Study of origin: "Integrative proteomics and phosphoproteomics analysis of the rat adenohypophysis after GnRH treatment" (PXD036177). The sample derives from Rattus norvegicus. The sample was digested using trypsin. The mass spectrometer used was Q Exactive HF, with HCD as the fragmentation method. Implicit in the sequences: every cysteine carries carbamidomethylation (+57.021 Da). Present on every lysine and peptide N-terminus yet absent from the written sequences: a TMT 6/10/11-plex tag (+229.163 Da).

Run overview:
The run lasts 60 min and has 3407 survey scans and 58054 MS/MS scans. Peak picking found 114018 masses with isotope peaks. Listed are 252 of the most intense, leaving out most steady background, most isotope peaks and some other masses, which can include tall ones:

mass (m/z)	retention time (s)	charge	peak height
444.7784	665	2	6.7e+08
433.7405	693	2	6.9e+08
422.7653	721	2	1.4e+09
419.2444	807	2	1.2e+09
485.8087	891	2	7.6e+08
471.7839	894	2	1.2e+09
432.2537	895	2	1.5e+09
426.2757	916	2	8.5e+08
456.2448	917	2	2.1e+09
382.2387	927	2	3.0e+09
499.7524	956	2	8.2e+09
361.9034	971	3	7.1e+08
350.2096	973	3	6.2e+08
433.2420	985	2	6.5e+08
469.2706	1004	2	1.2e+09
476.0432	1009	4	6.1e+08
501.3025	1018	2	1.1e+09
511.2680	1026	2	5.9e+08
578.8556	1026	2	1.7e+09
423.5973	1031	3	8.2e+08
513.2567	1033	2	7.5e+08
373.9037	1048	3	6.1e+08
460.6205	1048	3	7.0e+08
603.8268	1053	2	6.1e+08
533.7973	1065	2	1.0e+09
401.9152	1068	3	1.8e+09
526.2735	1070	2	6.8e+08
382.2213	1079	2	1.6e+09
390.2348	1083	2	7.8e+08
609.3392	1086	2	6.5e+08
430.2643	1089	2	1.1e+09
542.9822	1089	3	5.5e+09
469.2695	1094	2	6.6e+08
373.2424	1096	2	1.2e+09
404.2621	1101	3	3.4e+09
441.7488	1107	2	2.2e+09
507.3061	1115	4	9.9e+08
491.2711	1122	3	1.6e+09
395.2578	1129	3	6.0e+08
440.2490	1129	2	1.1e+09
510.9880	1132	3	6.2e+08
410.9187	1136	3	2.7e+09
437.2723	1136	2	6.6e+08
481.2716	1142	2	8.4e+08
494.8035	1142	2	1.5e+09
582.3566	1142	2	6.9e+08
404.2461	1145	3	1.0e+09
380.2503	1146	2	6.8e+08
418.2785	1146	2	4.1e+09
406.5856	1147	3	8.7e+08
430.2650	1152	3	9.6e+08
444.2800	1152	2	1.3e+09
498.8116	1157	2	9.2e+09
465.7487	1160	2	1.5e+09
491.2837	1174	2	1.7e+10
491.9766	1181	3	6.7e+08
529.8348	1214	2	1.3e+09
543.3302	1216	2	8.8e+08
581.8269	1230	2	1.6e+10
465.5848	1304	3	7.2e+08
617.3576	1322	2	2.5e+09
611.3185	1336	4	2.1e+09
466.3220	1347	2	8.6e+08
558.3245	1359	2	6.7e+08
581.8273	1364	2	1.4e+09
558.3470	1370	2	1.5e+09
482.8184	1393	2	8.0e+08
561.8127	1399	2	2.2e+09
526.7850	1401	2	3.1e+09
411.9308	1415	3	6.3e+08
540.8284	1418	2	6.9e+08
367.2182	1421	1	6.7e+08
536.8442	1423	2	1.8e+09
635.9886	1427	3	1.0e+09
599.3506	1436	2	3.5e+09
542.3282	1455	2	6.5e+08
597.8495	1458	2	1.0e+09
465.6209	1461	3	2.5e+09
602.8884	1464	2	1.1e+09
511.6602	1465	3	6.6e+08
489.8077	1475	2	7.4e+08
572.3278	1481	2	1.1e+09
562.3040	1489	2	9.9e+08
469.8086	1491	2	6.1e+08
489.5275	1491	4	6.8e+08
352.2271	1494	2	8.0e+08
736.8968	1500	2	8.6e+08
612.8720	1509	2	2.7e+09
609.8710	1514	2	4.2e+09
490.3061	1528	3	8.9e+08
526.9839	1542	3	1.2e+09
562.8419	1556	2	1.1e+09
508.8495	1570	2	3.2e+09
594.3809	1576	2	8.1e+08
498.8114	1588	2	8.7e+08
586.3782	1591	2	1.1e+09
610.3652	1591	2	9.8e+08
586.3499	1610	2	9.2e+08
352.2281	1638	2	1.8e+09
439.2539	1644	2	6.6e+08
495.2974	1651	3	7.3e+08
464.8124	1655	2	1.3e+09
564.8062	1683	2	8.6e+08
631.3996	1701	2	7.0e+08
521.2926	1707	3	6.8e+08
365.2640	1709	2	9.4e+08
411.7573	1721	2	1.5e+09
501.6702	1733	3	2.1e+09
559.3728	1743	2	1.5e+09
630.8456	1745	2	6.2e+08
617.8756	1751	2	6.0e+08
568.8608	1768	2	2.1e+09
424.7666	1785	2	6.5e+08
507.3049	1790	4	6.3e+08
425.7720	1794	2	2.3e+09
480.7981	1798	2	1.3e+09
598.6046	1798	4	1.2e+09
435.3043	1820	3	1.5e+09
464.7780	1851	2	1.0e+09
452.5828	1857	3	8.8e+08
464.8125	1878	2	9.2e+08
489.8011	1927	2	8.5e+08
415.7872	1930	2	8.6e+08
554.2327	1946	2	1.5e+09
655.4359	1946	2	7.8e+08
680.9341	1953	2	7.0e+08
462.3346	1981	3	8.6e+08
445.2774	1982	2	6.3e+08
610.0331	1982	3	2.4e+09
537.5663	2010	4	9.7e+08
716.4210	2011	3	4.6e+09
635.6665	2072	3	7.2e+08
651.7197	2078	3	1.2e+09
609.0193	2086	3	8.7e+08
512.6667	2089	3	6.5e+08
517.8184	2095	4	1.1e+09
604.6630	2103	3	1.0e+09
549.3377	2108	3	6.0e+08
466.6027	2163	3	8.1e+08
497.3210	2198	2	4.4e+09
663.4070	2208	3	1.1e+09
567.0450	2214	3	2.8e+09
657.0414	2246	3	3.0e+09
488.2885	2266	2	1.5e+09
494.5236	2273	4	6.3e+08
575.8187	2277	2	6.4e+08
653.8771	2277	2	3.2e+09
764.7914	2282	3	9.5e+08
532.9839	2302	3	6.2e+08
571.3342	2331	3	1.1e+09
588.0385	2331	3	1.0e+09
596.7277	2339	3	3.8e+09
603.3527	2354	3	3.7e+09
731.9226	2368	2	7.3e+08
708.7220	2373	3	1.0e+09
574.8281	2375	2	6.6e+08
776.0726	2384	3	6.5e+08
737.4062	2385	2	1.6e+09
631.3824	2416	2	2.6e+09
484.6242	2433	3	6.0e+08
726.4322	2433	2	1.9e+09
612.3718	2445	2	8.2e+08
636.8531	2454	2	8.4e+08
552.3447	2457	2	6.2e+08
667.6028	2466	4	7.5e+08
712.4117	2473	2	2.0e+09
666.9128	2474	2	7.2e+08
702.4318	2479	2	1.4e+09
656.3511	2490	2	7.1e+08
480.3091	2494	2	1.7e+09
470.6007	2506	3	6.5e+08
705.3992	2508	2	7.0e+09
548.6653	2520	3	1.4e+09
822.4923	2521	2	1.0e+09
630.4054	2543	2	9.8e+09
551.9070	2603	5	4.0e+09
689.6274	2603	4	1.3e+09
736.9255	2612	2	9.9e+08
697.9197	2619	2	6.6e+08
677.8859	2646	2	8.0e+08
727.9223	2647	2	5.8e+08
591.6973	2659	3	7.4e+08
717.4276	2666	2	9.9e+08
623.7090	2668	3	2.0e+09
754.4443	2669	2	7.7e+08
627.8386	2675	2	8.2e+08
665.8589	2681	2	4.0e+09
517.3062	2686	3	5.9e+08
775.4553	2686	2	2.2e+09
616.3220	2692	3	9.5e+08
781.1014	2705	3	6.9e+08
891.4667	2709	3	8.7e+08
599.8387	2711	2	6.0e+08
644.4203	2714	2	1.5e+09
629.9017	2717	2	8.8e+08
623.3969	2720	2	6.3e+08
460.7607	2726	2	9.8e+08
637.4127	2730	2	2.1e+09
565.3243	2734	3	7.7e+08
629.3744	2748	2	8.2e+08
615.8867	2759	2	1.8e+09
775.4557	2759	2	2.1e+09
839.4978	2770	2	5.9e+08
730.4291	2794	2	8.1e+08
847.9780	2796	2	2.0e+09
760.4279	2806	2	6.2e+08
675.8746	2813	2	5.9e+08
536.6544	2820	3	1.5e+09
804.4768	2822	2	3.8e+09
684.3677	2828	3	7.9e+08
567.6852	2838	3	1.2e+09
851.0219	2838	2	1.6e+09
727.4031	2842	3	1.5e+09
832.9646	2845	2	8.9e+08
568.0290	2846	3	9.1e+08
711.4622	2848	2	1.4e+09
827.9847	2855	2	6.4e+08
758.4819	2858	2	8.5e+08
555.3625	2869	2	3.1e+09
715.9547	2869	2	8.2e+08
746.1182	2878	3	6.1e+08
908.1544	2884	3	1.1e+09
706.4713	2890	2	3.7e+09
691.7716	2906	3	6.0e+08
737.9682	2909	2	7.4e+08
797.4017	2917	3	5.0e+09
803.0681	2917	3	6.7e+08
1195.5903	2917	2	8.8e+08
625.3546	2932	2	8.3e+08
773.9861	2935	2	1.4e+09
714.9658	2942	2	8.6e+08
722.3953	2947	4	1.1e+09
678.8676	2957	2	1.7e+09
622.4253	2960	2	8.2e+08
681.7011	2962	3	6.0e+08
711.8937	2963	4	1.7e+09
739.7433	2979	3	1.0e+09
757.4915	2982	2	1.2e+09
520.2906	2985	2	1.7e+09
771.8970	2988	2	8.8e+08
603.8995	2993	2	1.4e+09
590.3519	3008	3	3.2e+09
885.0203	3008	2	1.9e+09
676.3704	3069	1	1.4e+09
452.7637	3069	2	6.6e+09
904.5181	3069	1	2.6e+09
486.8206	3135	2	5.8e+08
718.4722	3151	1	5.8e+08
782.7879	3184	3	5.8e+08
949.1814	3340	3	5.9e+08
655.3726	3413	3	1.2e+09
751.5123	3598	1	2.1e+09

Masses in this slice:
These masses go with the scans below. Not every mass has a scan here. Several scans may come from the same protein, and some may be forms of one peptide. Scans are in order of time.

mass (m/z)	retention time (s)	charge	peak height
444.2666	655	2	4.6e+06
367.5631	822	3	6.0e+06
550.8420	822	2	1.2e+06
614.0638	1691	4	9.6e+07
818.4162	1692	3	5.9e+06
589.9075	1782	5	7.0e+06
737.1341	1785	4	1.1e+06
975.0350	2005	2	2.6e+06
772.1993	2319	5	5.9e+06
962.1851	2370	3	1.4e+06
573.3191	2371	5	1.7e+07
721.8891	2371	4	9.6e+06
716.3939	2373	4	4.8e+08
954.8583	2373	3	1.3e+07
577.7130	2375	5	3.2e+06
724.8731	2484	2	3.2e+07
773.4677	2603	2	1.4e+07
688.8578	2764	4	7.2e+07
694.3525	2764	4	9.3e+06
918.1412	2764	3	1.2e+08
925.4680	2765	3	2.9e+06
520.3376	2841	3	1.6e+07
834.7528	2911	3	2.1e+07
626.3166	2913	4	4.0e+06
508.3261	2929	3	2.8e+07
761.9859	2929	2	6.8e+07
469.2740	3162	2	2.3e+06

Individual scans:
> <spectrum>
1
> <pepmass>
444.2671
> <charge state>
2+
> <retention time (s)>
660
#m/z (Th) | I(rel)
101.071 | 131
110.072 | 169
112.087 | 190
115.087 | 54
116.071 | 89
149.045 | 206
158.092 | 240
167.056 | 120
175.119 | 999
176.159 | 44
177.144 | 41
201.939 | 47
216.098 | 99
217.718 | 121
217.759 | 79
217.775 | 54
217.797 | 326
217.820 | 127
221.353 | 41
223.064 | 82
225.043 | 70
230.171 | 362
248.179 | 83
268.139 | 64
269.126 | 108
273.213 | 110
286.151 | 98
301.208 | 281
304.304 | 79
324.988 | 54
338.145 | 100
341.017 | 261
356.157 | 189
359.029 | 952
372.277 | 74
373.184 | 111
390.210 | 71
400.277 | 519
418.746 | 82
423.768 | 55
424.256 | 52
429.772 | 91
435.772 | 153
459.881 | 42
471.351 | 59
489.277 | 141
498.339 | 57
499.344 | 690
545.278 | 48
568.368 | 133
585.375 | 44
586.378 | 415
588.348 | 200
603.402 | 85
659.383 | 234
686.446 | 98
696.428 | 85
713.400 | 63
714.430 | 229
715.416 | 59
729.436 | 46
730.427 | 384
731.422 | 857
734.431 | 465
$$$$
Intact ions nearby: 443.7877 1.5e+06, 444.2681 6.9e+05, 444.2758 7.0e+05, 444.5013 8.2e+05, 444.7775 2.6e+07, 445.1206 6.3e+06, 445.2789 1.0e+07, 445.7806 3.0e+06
Interpretation: not identified

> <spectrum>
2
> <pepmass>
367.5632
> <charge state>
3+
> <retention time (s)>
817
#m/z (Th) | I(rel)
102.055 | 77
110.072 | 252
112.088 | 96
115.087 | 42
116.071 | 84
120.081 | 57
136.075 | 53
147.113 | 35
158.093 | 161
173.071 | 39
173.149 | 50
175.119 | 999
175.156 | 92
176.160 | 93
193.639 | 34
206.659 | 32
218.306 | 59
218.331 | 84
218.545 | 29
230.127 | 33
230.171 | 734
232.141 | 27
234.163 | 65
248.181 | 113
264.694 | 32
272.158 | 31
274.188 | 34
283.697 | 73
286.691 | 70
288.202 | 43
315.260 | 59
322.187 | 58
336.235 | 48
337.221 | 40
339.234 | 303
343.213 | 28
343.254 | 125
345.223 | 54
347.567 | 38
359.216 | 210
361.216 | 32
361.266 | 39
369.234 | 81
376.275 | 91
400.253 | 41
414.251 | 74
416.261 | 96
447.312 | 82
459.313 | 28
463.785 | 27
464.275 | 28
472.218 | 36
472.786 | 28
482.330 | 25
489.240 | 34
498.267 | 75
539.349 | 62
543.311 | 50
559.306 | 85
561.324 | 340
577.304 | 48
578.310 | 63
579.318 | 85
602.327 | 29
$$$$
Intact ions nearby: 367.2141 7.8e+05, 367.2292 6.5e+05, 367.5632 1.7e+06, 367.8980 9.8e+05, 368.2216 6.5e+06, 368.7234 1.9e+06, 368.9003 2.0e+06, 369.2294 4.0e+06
Interpretation: RLGEAAVR
Match confidence: 99%
Annotation:
y1+ +R	175.12
y2+ +V	274.19
y3+ +A	345.22
y4+ +A	416.26
y6+ +GE	602.33
b1++ +R	193.64
b4++ +LGE	343.21
b6++ +AA	414.25
b7++ +V	463.79
y1-NH3+	158.09
b2-NH3+	482.33
b3-NH3+	539.35
imm E	102.06
imm R-NH3	112.09
whole tag	230.17

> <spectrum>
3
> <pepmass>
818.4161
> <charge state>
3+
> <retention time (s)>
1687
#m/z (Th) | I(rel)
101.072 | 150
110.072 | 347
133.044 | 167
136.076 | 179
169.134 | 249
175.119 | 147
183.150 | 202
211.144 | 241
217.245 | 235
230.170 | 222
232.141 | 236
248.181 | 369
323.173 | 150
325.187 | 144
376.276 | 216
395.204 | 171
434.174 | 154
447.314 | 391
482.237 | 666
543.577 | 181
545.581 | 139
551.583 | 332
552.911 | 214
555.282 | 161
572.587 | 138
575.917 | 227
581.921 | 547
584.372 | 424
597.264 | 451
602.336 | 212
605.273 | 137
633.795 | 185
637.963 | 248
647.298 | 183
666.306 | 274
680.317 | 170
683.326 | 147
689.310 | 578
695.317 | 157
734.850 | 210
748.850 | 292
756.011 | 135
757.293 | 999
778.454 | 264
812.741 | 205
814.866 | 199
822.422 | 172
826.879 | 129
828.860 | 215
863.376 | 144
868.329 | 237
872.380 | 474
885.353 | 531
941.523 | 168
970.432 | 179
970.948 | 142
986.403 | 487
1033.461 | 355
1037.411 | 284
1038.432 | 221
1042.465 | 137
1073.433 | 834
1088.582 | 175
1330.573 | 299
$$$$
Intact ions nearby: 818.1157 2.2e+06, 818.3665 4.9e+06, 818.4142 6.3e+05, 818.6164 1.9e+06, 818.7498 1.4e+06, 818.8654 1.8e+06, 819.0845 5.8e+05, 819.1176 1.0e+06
Interpretation: SVADGYSENNVFYGHHAK
Match confidence: 90%
Annotation:
y1+ +K	376.28
y2+ +A	447.31
y3+ +H	584.37
y5+ +GH	778.45
y6+ +Y	941.52
y7+ +F	1088.58
b4+	602.34
b6+ +GY	822.42
precursor-NH3+++	812.74
imm H	110.07
imm Y	136.08
whole tag	230.17

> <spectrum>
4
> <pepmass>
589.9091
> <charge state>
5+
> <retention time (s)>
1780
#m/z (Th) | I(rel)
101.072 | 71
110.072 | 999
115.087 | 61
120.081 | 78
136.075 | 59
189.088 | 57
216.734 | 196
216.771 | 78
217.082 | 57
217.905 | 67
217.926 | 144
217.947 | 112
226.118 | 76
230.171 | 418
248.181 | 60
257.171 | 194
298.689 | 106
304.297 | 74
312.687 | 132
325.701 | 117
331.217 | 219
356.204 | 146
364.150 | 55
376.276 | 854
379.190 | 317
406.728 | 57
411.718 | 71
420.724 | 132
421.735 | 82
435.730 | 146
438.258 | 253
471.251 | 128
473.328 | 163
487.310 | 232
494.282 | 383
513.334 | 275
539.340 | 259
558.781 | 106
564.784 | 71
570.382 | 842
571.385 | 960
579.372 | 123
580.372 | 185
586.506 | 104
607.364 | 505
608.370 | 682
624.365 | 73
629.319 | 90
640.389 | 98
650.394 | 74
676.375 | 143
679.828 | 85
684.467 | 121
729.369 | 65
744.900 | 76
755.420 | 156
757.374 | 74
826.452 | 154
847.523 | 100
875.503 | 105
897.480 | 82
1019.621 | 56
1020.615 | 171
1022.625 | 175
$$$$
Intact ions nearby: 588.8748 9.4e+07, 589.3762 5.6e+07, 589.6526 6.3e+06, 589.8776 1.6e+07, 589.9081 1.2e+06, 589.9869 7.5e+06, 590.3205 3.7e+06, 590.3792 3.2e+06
Interpretation: LSGHSEFEAGNVHTDFIPQHHK
Match confidence: 99%
Annotation:
y1+ +K	376.28
y2+ +H	513.33
y2++	257.17
y3+ +H	650.39
y3++	325.70
y5+ +PQ	875.50
y5++	438.26
y9++	676.38
y10++ +H	744.90
b3+ +LSG	487.31
b4+ +H	624.37
b4++	312.69
b5++ +S	356.20
b6++ +E	420.72
b8++ +FE	558.78
b11++ +AGN	679.83
b12++ +V	729.37
b6-H2O++	411.72
precursor-NH3^5	586.51
int(SEF)	364.15
imm Q	101.07
imm H	110.07
imm F	120.08
whole tag	230.17

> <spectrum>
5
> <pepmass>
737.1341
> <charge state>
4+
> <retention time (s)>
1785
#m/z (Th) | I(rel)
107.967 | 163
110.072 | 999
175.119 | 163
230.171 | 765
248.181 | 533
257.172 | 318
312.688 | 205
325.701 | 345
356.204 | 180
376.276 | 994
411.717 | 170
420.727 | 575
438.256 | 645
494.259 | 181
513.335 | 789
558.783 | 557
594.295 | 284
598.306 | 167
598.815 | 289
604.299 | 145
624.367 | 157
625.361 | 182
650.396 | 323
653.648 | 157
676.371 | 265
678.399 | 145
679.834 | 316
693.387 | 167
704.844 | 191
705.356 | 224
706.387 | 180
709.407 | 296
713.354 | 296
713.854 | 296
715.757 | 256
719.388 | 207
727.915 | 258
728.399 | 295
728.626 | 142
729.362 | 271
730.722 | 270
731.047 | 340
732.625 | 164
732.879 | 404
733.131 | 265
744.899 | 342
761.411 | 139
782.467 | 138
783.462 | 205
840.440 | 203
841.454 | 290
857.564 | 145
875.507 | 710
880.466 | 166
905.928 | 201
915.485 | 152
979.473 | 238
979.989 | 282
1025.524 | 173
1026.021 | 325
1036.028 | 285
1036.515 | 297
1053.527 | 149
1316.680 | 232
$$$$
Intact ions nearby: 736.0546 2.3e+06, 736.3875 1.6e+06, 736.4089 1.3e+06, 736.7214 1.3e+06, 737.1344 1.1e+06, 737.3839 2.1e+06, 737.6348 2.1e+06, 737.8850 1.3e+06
The same neutral mass as scan 4, at another charge and at about the same time. The peaks in common include that scan's y2+, y2++, y3+, y3++, y5+, y5++, y9++ and y10++.
Interpretation: LSGHSEFEAGNVHTDFIPQHHK
Match confidence: 99%
Annotation:
y1+ +K	376.28
y2+ +H	513.34
y2++	257.17
y3+ +H	650.40
y3++	325.70
y5+ +PQ	875.51
y5++	438.26
y9++	676.37
y10++ +H	744.90
y14++	915.49
y15++ +E	979.99
y16++ +F	1053.53
b4+	624.37
b4++	312.69
b5++ +S	356.20
b6+ +E	840.44
b6++	420.73
b7++ +F	494.26
b8++ +E	558.78
b9++ +A	594.30
b11++ +GN	679.83
b12++ +V	729.36
b15++ +HTD	905.93
b15+++	604.30
b16++ +F	979.47
b17++ +I	1036.03
y4-NH3+	761.41
b5-H2O+	693.39
b6-H2O++	411.72
precursor-H2O++++	732.63
precursor-NH3++++	732.88
imm H	110.07
whole tag	230.17
precursor-NH3++++ 13C	733.13

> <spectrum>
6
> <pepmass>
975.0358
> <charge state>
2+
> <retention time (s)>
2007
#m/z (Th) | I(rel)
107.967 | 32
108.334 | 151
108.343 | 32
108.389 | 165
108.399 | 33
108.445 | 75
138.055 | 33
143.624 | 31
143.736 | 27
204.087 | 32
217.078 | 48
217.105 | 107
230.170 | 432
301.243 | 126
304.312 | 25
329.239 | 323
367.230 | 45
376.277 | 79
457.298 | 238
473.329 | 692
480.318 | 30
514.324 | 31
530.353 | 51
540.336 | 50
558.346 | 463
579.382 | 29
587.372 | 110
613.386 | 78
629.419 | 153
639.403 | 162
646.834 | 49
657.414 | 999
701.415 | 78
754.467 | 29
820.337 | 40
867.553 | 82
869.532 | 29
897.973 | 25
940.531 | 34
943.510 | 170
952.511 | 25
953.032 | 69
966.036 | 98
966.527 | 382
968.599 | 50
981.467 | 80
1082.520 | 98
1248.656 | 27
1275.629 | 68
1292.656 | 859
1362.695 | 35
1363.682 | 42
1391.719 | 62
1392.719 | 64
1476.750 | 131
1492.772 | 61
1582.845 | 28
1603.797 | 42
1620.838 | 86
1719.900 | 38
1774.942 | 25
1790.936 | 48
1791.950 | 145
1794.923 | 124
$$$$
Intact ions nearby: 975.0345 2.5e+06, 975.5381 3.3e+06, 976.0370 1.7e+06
Interpretation: unidentified

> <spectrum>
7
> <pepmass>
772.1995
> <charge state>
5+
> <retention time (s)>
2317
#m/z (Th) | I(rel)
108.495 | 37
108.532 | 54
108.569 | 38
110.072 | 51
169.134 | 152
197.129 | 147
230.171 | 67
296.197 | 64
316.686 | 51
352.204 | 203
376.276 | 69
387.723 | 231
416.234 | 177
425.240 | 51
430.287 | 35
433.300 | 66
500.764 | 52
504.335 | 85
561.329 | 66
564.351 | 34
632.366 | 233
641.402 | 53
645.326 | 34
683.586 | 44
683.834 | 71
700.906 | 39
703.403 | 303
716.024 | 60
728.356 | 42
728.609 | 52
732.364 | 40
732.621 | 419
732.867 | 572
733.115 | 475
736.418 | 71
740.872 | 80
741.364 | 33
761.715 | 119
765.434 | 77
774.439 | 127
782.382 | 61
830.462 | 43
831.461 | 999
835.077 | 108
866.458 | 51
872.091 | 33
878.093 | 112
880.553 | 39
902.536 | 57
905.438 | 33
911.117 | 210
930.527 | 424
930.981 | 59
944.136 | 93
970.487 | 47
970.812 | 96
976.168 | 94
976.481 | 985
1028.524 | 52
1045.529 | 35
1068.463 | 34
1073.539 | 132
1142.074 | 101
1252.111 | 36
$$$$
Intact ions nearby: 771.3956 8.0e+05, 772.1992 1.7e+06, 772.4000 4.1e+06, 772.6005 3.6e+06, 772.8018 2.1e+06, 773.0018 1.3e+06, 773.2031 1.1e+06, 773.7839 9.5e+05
Interpretation: SIMAAAGVPVVEGYHGNDQSDECLKEHAGK
Match confidence: 99%
Annotation:
y1+ +K	376.28
y2+ +G	433.30
y3+ +A	504.34
y4+ +H	641.40
y6++ +KE	564.35
y8++ +CL	700.91
y9++ +E	765.43
y11++ +SD	866.46
y15++	1073.54
y15+++	716.02
y16++ +H	1142.07
y16+++	761.72
y18++ +GY	1252.11
y18+++	835.08
y19+++ +E	878.09
y20+++ +V	911.12
y21+++ +V	944.14
y22+++ +P	976.48
y24+++ +GV	1028.52
b2+ +SI	430.29
b3+ +M	561.33
b4+ +A	632.37
b5+ +A	703.40
b6+ +A	774.44
b7+ +G	831.46
b8+ +V	930.53
a8+	902.54
int(VP-CO)	169.13
int(VP)	197.13
int(VPV)	296.20
int(PVVE)	425.24
int(PVVEGY)	645.33
imm H	110.07
whole tag	230.17

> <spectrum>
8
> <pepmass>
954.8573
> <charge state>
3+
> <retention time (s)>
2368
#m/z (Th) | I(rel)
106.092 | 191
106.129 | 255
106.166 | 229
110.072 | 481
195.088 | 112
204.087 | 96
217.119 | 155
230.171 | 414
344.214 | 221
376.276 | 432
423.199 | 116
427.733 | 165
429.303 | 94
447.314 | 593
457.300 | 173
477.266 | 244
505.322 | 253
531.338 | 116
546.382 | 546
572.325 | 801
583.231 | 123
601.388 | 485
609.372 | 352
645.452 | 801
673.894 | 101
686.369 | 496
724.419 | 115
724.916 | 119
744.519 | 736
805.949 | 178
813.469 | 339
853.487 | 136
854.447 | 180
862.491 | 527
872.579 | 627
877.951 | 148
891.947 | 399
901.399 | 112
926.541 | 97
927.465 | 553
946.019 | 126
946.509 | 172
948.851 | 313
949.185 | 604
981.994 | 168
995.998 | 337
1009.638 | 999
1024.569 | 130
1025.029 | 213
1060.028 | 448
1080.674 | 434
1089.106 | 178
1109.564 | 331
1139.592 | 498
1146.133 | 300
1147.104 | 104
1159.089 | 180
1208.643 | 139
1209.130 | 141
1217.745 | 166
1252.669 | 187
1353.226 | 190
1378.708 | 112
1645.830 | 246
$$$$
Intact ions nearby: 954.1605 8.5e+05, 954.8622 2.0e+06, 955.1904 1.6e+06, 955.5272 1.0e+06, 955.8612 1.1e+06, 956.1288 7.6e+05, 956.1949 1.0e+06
Interpretation: NIDNPAVADIYTEHAHQVVVAK
Match confidence: 99%
Annotation:
y1+ +K	376.28
y2+ +A	447.31
y3+ +V	546.38
y4+ +V	645.45
y5+ +V	744.52
y6+ +Q	872.58
y7+ +H	1009.64
y7++	505.32
y8+ +A	1080.67
y9+ +H	1217.75
y9++	609.37
y10++ +E	673.89
y11++ +T	724.42
y12++ +Y	805.95
y13++ +I	862.49
y18++	1089.11
y19++ +N	1146.13
b1+ +N	344.21
b2+ +I	457.30
b3+ +D	572.33
b4+ +N	686.37
b8+	1024.57
b9+ +D	1139.59
b10+ +I	1252.67
b13+ +YTE	1645.83
b14++ +H	891.95
b15++ +A	927.47
b16++ +H	996.00
b17++ +Q	1060.03
b18++ +V	1109.56
b19++ +V	1159.09
y13-H2O++	853.49
y15-H2O++	946.51
a2+	429.30
precursor-H2O+++	948.85
precursor-NH3+++	949.19
imm H	110.07
whole tag	230.17
y11++ 13C	724.92

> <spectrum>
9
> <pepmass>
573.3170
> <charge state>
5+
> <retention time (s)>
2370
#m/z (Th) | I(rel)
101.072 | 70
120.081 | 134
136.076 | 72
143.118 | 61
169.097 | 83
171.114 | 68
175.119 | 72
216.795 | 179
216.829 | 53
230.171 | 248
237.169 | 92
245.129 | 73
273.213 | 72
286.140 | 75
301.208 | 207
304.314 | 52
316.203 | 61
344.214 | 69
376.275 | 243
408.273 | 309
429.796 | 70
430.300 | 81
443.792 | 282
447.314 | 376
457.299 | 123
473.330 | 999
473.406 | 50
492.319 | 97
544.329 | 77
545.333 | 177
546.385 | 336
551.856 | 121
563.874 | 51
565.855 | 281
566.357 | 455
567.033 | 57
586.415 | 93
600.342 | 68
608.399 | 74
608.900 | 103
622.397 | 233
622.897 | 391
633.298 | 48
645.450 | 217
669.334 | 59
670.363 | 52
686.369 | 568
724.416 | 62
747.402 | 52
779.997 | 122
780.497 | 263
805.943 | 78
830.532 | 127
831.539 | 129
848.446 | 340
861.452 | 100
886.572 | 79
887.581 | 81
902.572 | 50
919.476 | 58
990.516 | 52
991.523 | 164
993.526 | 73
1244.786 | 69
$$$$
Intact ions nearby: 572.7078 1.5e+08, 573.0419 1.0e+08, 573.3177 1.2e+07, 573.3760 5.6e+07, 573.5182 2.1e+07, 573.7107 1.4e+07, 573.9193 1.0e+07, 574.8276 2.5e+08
Same neutral mass as scan 8, in a different charge state and at about the same time. Shared peaks include that scan's b2+, b4+, y1+, y2+, y3+, y4+, y11++ and y12++.
Interpretation: NIDNPAVADIYTEHAHQVVVAK
Match confidence: 90%
Annotation:
y1+ +K	376.28
y2+ +A	447.31
y3+ +V	546.39
y4+ +V	645.45
y11++	724.42
y12++ +Y	805.94
b1+ +N	344.21
b2+ +I	457.30
b4+ +DN	686.37
a3+	544.33
int(VAD)	286.14
imm Q	101.07
imm Y	136.08
whole tag	230.17

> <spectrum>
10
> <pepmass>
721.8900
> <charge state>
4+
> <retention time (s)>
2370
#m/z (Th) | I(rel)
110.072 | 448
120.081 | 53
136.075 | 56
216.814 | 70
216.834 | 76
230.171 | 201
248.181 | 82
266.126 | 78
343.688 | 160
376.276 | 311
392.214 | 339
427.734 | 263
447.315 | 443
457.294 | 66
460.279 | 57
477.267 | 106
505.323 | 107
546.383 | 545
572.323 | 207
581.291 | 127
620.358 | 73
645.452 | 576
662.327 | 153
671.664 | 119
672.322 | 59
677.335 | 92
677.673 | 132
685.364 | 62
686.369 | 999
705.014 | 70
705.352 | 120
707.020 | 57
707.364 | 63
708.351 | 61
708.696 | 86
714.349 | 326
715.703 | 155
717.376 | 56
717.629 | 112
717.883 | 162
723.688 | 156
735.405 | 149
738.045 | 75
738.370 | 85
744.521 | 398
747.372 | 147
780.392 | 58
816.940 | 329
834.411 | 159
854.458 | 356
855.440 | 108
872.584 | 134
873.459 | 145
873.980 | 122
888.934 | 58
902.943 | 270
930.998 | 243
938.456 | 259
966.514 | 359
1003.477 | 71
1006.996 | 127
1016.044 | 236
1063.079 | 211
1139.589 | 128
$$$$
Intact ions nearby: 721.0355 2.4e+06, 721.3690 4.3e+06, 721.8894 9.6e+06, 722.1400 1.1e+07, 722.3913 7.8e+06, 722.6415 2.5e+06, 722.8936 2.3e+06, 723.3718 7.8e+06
Relative to scan 8, the neutral mass is about 21.98 Da heavier. Recurring here: that scan's b9+, y1+, y2+, y3+, y4+, y5+, y6+ and y7++. Moved by the same mass, divided by the ion's charge: that scan's b14++ to 902.94, b15++ to 938.46, b16++ to 1007.00, y11++ to 735.41, y12++ to 816.94.
Interpretation: NIDNPAVADIYTEHAHQVVVAK, carrying a sodium ion in place of a proton (+21.982 Da) at an undetermined site
Match confidence: 90%
Annotation:
y1+ +K	376.28
y2+ +A	447.32
y3+ +V	546.38
y4+ +V	645.45
y5+ +V	744.52
y6+ +Q	872.58
y7++ +H	505.32
y11++	735.41
y12++ +Y	816.94
y14++ +DI	931.00
y15++ +A	966.51
y16++ +V	1016.04
b2+ +NI	457.29
b3+ +D	572.32
b4+ +N	686.37
b6+ +PA	854.46
b9+ +VAD	1139.59
b14++	902.94
b15++ +A	938.46
b16++ +H	1007.00
b16+++	671.66
b17+++ +Q	714.35
b18+++ +V	747.37
b19+++ +V	780.39
precursor-NH3++++	717.63
int(HQ)	266.13
imm H	110.07
imm Y	136.08
whole tag	230.17
precursor-NH3++++ 13C	717.88

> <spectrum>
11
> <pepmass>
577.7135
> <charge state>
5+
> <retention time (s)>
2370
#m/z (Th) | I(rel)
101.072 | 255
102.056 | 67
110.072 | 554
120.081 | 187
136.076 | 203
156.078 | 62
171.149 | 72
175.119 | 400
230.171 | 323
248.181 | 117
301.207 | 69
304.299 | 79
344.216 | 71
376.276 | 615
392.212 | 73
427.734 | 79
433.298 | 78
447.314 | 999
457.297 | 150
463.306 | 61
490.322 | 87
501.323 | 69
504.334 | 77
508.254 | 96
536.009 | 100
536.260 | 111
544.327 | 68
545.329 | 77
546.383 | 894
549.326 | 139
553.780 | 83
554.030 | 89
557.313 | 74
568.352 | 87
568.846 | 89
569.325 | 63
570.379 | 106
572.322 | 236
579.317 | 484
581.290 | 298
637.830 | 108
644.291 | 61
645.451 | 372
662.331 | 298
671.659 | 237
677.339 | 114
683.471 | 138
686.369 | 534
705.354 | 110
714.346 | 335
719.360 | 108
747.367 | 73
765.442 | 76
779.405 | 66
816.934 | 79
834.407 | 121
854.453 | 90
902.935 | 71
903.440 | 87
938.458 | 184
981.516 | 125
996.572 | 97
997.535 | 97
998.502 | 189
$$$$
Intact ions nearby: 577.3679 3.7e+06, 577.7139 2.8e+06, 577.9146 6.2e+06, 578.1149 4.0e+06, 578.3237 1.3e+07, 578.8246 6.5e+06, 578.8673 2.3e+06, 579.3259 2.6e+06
The same neutral mass as scan 10, in a different charge state and at about the same time. A modification may sit on another residue here, which would move the fragments between the two sites. The peaks in common include scan 10's b15++, b16+++, b17+++, b18+++, y1+, y2+, y3+ and y4+.
Interpretation: NIDNPAVADIYTEHAHQVVVAK with a sodium ion in place of a proton (+21.982 Da); the site is not settled
Match confidence: 90%
Annotation:
y1+ +K	376.28
y2+ +A	447.31
y3+ +V	546.38
y4+ +V	645.45
b1+ +N	344.22
b2+ +I	457.30
b3+ +D	572.32
b4+ +N	686.37
b6+ +PA	854.45
b14++	902.94
b15++ +A	938.46
b16+++ +H	671.66
b17+++ +Q	714.35
b18+++ +V	747.37
a3+	544.33
imm Q	101.07
imm E	102.06
imm H	110.07
imm Y	136.08
whole tag	230.17
b14++ 13C	903.44

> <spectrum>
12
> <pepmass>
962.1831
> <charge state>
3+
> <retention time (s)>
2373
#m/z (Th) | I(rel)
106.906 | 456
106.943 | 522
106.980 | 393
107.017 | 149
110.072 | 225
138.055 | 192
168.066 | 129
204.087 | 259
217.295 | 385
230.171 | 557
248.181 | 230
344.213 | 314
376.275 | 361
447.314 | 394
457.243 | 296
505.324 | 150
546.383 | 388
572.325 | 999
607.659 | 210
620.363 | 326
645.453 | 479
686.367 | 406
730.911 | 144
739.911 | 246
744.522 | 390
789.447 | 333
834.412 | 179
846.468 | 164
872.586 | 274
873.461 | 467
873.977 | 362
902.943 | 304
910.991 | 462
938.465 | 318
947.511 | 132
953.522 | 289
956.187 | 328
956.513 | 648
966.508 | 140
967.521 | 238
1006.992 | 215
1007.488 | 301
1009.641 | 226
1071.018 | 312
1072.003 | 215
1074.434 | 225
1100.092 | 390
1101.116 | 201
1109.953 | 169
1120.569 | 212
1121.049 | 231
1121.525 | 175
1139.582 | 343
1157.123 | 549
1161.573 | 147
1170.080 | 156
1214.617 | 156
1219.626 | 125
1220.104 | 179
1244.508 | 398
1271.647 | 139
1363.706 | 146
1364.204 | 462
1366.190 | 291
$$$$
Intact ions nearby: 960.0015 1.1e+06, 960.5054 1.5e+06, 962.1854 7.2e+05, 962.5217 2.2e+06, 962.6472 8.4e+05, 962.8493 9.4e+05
The same neutral mass as scan 10, in a different charge state and at about the same time. Shared peaks include that scan's y1+, y2+, y3+, y4+, y5+, y6+, y7++ and y15++.
Interpretation: NIDNPAVADIYTEHAHQVVVAK plus a sodium ion in place of a proton (+21.982 Da), site not determined
Match confidence: 90%
Annotation:
y1+ +K	376.28
y2+ +A	447.31
y3+ +V	546.38
y4+ +V	645.45
y5+ +V	744.52
y6+ +Q	872.59
y7+ +H	1009.64
y7++	505.32
y15++	966.51
y18++ +PAV	1100.09
y19++ +N	1157.12
y20++ +D	1214.62
b1+ +N	344.21
b3+ +ID	572.33
b4+ +N	686.37
b7+ +PAV	953.52
b9+ +AD	1139.58
b14++	902.94
b15++ +A	938.47
b16++ +H	1006.99
b17++ +Q	1071.02
b18++ +V	1120.57
b19++ +V	1170.08
b20++ +V	1219.63
b19-NH3++	1161.57
precursor-H2O+++	956.19
precursor-NH3+++	956.51
imm H	110.07
whole tag	230.17
b16++ 13C	1007.49

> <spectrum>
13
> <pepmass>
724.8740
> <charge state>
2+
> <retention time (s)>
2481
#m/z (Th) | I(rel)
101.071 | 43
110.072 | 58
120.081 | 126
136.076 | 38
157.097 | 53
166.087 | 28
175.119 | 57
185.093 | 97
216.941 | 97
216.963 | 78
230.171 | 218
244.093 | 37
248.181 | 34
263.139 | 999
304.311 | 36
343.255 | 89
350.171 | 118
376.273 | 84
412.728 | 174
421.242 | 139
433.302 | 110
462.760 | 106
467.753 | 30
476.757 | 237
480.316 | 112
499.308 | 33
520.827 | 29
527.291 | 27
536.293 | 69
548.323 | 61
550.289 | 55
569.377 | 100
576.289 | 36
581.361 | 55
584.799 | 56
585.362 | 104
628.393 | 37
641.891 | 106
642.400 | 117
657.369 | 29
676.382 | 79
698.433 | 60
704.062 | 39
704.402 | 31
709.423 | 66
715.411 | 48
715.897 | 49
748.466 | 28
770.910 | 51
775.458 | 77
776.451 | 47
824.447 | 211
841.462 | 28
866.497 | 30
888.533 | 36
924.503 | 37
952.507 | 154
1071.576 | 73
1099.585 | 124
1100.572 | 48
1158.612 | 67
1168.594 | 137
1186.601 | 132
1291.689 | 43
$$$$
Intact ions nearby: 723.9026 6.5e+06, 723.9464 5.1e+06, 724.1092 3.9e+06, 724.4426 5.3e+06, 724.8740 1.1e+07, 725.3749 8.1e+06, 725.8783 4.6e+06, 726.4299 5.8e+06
Interpretation: LHTQDQFSPF
Match confidence: 99%
Annotation:
y1+ +F	166.09
y2+ +P	263.14
y3+ +S	350.17
b1+ +L	343.26
b2+ +H	480.32
b3+ +T	581.36
b4+ +Q	709.42
b5+ +D	824.45
b5++	412.73
b6+ +Q	952.51
b6++	476.76
b7+ +F	1099.59
b7++	550.29
b8+ +S	1186.60
b6-H2O++	467.75
b8-H2O+	1168.59
b8-H2O++	584.80
a7+	1071.58
a8+	1158.61
int(SP-CO)	157.10
int(SP)	185.09
int(QD)	244.09
imm Q	101.07
imm H	110.07
imm F	120.08
whole tag	230.17

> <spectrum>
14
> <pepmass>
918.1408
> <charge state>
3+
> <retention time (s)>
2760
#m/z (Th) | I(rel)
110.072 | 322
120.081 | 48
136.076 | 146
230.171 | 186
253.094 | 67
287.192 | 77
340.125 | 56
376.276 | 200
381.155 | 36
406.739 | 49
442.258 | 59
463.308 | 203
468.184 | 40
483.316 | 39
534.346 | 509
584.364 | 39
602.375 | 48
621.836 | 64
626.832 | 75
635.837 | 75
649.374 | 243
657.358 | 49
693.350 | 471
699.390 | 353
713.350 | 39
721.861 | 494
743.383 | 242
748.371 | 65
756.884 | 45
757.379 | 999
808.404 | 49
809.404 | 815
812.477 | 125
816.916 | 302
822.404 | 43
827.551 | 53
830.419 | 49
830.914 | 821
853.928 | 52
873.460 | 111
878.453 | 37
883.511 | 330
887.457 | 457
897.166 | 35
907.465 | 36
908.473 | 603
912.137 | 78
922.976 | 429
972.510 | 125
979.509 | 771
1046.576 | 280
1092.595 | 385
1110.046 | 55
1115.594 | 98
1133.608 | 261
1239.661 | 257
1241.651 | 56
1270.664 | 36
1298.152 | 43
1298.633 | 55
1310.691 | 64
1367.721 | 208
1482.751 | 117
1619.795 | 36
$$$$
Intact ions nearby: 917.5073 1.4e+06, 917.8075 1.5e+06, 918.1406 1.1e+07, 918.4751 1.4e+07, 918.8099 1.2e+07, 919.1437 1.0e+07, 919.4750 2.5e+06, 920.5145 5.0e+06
Interpretation: GPVTDLAYSHDGAFLAVCDASK
Match confidence: 99%
Annotation:
y1+ +K	376.28
y2+ +S	463.31
y3+ +A	534.35
y4+ +D	649.37
y5+ +C	809.40
y6+ +V	908.47
y7+ +A	979.51
y8+ +L	1092.60
y9+ +F	1239.66
y10+ +A	1310.69
y11+ +G	1367.72
y12+ +D	1482.75
y13+ +H	1619.80
y14++ +S	853.93
b1+ +G	287.19
b3+ +PV	483.32
b4+ +T	584.36
b5+ +D	699.39
b6+ +L	812.48
b7+ +A	883.51
b8+ +Y	1046.58
b9+ +S	1133.61
b10+ +H	1270.66
b10++	635.84
b11++ +D	693.35
b12++ +G	721.86
b13++ +A	757.38
b14++ +F	830.91
b15++ +L	887.46
b16++ +A	922.98
b17++ +V	972.51
b19++ +CD	1110.05
b9-H2O+	1115.59
b10-H2O++	626.83
b13-H2O++	748.37
b15-H2O++	878.45
precursor-H2O+++	912.14
int(HD)	253.09
int(SHD)	340.13
int(HDGA)	381.16
imm H	110.07
imm F	120.08
imm Y	136.08
whole tag	230.17

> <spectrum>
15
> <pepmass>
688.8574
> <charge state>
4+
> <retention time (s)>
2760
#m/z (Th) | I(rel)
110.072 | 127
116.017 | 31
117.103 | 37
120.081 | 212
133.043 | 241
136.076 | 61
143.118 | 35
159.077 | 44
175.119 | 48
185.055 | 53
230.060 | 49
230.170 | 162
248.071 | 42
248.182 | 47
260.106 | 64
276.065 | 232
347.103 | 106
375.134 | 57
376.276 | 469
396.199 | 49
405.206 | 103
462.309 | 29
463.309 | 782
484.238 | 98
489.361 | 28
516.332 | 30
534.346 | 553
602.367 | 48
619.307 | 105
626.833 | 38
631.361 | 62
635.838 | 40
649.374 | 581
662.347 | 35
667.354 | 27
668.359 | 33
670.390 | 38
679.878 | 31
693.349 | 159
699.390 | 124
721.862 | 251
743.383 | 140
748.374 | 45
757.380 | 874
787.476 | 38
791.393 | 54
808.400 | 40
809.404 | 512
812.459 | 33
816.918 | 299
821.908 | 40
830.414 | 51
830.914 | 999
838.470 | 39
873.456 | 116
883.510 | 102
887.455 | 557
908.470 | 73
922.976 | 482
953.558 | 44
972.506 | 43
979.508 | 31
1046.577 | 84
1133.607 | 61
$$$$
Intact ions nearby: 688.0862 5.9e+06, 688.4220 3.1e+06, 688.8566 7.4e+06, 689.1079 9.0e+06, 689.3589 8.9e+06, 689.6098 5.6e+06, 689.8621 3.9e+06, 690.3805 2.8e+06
The same neutral mass as scan 14, at another charge and at about the same time. The peaks in common include that scan's b17++, y1+, y2+, y3+, y4+, y5+, y6+ and y7+.
Interpretation: GPVTDLAYSHDGAFLAVCDASK
Match confidence: 99%
Annotation:
y1+ +K	376.28
y2+ +S	463.31
y3+ +A	534.35
y4+ +D	649.37
y5+ +C	809.40
y5++	405.21
y6+ +V	908.47
y7+ +A	979.51
b5+	699.39
b7+ +LA	883.51
b8+ +Y	1046.58
b9+ +S	1133.61
b10++ +H	635.84
b11++ +D	693.35
b12++ +G	721.86
b13++ +A	757.38
b14++ +F	830.91
b15++ +L	887.46
b16++ +A	922.98
b17++ +V	972.51
y3-H2O+	516.33
y4-H2O+	631.36
y5-H2O+	791.39
y5-H2O++	396.20
b10-H2O++	626.83
b13-H2O++	748.37
b14-H2O++	821.91
int(AS)	159.08
int(CD-CO)	248.07
int(VC)	260.11
int(CD)	276.07
int(CDA)	347.10
int(VCD)	375.13
imm H	110.07
imm F	120.08
imm C(cam)	133.04
imm Y	136.08
whole tag	230.17

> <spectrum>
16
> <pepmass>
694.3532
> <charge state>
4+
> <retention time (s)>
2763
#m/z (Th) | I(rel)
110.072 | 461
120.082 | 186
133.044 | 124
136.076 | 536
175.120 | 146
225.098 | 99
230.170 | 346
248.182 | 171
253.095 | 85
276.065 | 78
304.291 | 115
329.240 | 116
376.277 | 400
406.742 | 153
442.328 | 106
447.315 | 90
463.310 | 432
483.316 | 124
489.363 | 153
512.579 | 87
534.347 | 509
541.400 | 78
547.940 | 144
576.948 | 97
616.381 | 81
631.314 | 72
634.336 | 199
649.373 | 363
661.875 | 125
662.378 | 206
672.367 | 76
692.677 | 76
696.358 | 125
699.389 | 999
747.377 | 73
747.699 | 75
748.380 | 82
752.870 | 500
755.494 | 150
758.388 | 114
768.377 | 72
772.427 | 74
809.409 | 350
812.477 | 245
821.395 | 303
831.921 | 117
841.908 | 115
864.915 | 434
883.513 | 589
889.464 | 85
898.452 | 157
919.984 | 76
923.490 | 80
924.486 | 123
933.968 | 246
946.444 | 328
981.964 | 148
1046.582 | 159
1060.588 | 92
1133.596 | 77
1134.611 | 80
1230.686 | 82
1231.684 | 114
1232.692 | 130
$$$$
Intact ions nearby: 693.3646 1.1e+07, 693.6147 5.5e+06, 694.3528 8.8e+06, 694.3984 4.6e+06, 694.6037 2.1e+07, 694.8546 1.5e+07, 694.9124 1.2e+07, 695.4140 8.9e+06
Relative to scan 14, this peptide measures about 21.98 Da heavier. Shared peaks include that scan's b7+, b8+, b9+, y1+, y2+, y3+, y4+ and y5+. Moved by the same mass, divided by the ion's charge: scan 14's b13++ to 768.38, b14++ to 841.91, b15++ to 898.45, b16++ to 933.97, y14++ to 864.92.
Interpretation: GPVTDLAYSHDGAFLAVCDASK + a sodium ion in place of a proton (+21.982 Da) (site open)
Match confidence: 90%
Annotation:
y1+ +K	376.28
y2+ +S	463.31
y3+ +A	534.35
y4+ +D	649.37
y5+ +C	809.41
y12++	752.87
y13++ +H	821.40
y13+++	547.94
y14++ +S	864.92
y14+++	576.95
y15++ +Y	946.44
y16++ +A	981.96
y17+++ +L	692.68
b3+ +GPV	483.32
b5+ +TD	699.39
b6+ +L	812.48
b7+ +A	883.51
b8+ +Y	1046.58
b9+ +S	1133.60
b13++	768.38
b14++ +F	841.91
b15++ +L	898.45
b16++ +A	933.97
int(SH)	225.10
int(CD)	276.07
imm H	110.07
imm F	120.08
imm C(cam)	133.04
imm Y	136.08
whole tag	230.17

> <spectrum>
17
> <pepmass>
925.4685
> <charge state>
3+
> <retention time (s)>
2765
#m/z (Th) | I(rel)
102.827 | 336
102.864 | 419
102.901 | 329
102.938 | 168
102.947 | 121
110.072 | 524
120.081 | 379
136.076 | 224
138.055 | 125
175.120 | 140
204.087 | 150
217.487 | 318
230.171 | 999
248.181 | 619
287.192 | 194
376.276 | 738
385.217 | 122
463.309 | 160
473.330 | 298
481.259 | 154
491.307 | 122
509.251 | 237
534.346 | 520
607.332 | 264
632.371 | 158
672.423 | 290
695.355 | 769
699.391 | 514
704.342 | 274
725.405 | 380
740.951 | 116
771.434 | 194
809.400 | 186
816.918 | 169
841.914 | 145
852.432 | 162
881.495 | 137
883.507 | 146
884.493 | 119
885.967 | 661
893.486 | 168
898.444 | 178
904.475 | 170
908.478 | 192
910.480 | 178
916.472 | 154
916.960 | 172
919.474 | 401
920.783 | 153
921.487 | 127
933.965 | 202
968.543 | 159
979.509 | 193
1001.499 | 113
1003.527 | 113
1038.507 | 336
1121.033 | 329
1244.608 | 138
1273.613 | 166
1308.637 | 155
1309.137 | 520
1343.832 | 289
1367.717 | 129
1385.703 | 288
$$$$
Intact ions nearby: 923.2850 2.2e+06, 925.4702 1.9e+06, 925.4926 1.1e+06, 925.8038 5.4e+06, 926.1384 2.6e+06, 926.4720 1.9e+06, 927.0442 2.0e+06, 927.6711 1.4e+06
The same neutral mass as scan 16, at another charge and at about the same time. Shared peaks include scan 16's b7+, b14++, b15++, b16++, y1+, y2+, y3+ and y5+.
Interpretation: GPVTDLAYSHDGAFLAVCDASK with a sodium ion in place of a proton (+21.982 Da) (unlocalised)
Match confidence: 90%
Annotation:
y1+ +K	376.28
y2+ +S	463.31
y3+ +A	534.35
y5+ +CD	809.40
y6+ +V	908.48
y7+ +A	979.51
y11+	1367.72
y17++	1038.51
y21++	1244.61
b1+ +G	287.19
b5+	699.39
b7+ +LA	883.51
b11++	704.34
b14++ +GAF	841.91
b15++ +L	898.44
b16++ +A	933.97
b19++ +VCD	1121.03
y7-H2O++	481.26
precursor-H2O+++	919.47
imm H	110.07
imm F	120.08
imm Y	136.08
whole tag	230.17

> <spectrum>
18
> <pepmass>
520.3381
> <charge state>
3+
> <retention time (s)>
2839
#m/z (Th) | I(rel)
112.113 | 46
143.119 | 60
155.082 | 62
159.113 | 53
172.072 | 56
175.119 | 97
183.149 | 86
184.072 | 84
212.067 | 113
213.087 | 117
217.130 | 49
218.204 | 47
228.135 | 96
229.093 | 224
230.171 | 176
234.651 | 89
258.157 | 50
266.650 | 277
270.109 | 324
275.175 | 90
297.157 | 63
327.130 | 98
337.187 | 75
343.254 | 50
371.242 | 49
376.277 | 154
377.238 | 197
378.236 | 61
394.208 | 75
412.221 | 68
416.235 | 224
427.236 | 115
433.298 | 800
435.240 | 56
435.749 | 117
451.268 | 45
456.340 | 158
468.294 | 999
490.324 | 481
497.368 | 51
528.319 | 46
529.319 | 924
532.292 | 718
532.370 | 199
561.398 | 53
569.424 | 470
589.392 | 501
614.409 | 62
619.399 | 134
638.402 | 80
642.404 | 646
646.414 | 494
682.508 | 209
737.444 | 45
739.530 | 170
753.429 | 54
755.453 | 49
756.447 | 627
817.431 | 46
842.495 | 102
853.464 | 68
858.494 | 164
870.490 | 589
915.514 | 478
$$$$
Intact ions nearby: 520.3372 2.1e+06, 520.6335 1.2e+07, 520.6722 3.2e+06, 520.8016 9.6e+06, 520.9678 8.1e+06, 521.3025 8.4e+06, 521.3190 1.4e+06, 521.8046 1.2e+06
Interpretation: ILIIGNSSVGK
Match confidence: 45%
Other contenders: LLIIGNSSVGK, 25%; LLLIGNSSVGK, 25%
Annotation under the best match:
y1+ +K	376.28
y2+ +G	433.30
y3+ +V	532.37
y4+ +S	619.40
b1+ +I	343.25
b2+ +L	456.34
b3+ +I	569.42
b4+ +I	682.51
b5+ +G	739.53
whole tag	230.17
Likely interfering peptide: FLVGPDGIPIM(+15.99)R, charge 3, m/z 520.63; its peaks: y1+ 175.12, y3+ 435.24, b2+ 490.32, y4+ 532.29, b3+ 589.39, b4+ 646.41, y7+ 817.43, b6+ 858.49, b7+ 915.51

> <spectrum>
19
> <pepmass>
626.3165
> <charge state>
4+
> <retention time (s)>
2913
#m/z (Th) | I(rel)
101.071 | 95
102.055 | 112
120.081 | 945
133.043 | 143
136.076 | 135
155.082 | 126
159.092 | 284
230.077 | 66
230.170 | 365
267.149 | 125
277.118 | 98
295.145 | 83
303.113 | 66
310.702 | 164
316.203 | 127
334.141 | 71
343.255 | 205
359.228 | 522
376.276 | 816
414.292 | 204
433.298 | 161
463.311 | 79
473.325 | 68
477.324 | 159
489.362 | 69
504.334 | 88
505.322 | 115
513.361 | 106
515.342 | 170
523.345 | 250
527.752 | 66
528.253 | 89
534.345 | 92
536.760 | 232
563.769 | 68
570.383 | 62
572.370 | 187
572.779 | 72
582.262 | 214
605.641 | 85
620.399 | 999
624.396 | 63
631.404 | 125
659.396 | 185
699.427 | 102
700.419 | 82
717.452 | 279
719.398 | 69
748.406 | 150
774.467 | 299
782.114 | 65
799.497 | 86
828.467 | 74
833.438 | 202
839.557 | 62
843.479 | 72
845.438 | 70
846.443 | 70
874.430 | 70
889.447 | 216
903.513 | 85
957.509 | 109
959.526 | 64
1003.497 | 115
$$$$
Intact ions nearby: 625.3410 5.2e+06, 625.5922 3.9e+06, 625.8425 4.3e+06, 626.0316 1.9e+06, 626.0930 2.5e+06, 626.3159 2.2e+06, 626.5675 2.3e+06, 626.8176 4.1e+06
Interpretation: LATGSDDNCAAFFEGPPFK
Match confidence: 99%
Annotation:
y1+ +K	376.28
y2+ +F	523.35
y3+ +P	620.40
y3++	310.70
y4+ +P	717.45
y4++	359.23
y5+ +G	774.47
y6+ +E	903.51
b1+ +L	343.26
b2+ +A	414.29
b3+ +T	515.34
b5+ +GS	659.40
b7+ +DD	889.45
b8+ +N	1003.50
y4-NH3+	700.42
int(GP)	155.08
int(DN)	230.08
int(FF-CO)	267.15
int(FE)	277.12
int(FF)	295.15
int(CAA)	303.11
int(FEG)	334.14
imm E	102.06
imm F	120.08
imm C(cam)	133.04
whole tag	230.17

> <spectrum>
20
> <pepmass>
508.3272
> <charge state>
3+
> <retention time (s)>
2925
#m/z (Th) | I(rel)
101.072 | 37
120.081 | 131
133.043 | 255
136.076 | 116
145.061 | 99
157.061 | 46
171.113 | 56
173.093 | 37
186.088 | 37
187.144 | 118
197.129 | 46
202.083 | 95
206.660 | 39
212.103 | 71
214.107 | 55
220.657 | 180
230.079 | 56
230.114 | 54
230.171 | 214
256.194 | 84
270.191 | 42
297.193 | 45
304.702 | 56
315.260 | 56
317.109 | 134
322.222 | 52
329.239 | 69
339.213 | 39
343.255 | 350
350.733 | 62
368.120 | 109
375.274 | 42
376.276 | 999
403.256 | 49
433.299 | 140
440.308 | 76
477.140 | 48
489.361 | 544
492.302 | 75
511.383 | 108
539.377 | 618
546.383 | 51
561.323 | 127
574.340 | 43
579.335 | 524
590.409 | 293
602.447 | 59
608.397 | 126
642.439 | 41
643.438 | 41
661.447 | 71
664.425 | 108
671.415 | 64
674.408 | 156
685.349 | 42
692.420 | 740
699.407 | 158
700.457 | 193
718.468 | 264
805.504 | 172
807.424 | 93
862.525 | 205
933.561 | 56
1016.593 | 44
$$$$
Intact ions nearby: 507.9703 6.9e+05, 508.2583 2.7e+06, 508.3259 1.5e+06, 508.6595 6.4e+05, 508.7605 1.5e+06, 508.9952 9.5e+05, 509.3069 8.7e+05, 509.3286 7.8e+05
Interpretation: VYSILGATLK
Match confidence: 99%
Annotation:
y1+ +K	376.28
y2+ +L	489.36
y3+ +T	590.41
y4+ +A	661.45
y5+ +G	718.47
b1+ +V	329.24
b2+ +Y	492.30
b3+ +S	579.34
b4+ +I	692.42
b5+ +L	805.50
b6+ +G	862.53
b7+ +A	933.56
y4-H2O+	643.44
y4-H2O++	322.22
y5-H2O+	700.46
y5-H2O++	350.73
b3-H2O+	561.32
b4-H2O+	674.41
b8-H2O+	1016.59
a4+	664.43
int(LG)	171.11
int(AT)	173.09
int(GAT-H2O)	212.10
int(GAT)	230.11
imm Y	136.08
whole tag	230.17

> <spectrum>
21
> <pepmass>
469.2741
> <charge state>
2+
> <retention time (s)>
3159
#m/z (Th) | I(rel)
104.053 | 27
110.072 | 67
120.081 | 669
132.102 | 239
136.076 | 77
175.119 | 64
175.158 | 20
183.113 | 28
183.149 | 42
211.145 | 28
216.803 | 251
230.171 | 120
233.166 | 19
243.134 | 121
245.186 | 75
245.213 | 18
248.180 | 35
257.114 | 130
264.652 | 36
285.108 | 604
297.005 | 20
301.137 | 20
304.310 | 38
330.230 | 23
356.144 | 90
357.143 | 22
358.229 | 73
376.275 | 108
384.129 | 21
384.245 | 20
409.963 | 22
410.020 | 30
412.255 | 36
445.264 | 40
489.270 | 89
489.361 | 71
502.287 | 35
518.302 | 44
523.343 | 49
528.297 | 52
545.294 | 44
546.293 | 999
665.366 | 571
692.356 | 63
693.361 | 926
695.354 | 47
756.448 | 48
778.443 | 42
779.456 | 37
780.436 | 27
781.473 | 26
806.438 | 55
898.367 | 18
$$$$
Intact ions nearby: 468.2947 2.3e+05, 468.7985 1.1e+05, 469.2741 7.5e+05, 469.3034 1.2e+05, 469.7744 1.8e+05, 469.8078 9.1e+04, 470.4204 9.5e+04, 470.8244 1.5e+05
Interpretation: GAMGFIL
Match confidence: 45%
Other contenders: GAMGFLL, 45%
Annotation under the best match:
y1+ +L	132.10
y2+ +I	245.19
b2+ +GA	358.23
b3+ +M	489.27
b4+ +G	546.29
b5+ +F	693.36
b6+ +I	806.44
a2+	330.23
a5+	665.37
imm M	104.05
imm F	120.08
whole tag	230.17

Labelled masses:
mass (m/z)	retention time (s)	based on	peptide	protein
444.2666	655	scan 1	unknown	-
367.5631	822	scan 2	RLGEAAVR	Mccc1
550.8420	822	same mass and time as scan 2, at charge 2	RLGEAAVR	Mccc1
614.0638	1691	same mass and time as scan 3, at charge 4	SVADGYSENNVFYGHHAK	Wdr1
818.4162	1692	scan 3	SVADGYSENNVFYGHHAK	Wdr1
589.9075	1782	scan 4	LSGHSEFEAGNVHTDFIPQHHK	Mccc1
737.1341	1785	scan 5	LSGHSEFEAGNVHTDFIPQHHK	Mccc1
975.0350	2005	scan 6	unknown	-
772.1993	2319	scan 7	SIMAAAGVPVVEGYHGNDQSDECLKEHAGK	Mccc1
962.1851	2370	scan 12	NIDNPAVADIYTEHAHQVVVAK with a sodium ion in place of a proton (+21.982 Da); the site is not settled	Wdr1
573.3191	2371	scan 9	NIDNPAVADIYTEHAHQVVVAK	Wdr1
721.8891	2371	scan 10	NIDNPAVADIYTEHAHQVVVAK with a sodium ion in place of a proton (+21.982 Da); the site is not settled	Wdr1
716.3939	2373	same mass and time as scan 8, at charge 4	NIDNPAVADIYTEHAHQVVVAK	Wdr1
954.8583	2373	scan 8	NIDNPAVADIYTEHAHQVVVAK	Wdr1
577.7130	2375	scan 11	NIDNPAVADIYTEHAHQVVVAK, carrying a sodium ion in place of a proton (+21.982 Da) at an undetermined site	Wdr1
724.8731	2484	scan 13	LHTQDQFSPF	Mccc1
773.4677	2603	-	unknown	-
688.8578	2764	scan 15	GPVTDLAYSHDGAFLAVCDASK	Wdr1
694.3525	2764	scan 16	GPVTDLAYSHDGAFLAVCDASK + a sodium ion in place of a proton (+21.982 Da) (site open)	Wdr1
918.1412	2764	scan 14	GPVTDLAYSHDGAFLAVCDASK	Wdr1
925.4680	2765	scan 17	GPVTDLAYSHDGAFLAVCDASK, carrying a sodium ion in place of a proton (+21.982 Da) at an undetermined site	Wdr1
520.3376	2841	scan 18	ILIIGNSSVGK (I or L uncertain)	Rab3a (or a close relative)
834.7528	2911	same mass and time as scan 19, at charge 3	LATGSDDNCAAFFEGPPFK	Wdr1
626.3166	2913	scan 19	LATGSDDNCAAFFEGPPFK	Wdr1
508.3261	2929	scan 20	VYSILGATLK	Wdr1
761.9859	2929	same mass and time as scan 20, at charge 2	VYSILGATLK	Wdr1
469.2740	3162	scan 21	GAMGFIL (I or L uncertain)	Rab3a (or a close relative)

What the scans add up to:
- Scans 2, 4, 5, 7 and 13: 4 peptides of Methylcrotonoyl-CoA carboxylase subunit alpha, mitochondrial (Mccc1, Q5I0C3). These scans cover residues 164-193, 297-304, 469-490 and 524-533 of its 715 residues.
- Scans 3, 8, 9, 10, 11, 12, 14, 15, 16, 17, 19 and 20: 5 peptides of WD repeat-containing protein 1 (Wdr1, Q5RKI0). These scans cover residues 44-65, 162-180, 471-480, 490-511 and 517-534 of its 606 residues.
- Scans 18 and 21: 2 peptides of Ras-related protein Rab-3A (Rab3a, P63012). These scans cover residues 25-35 and 94-100 of its 220 residues. Each could also come from a close relative.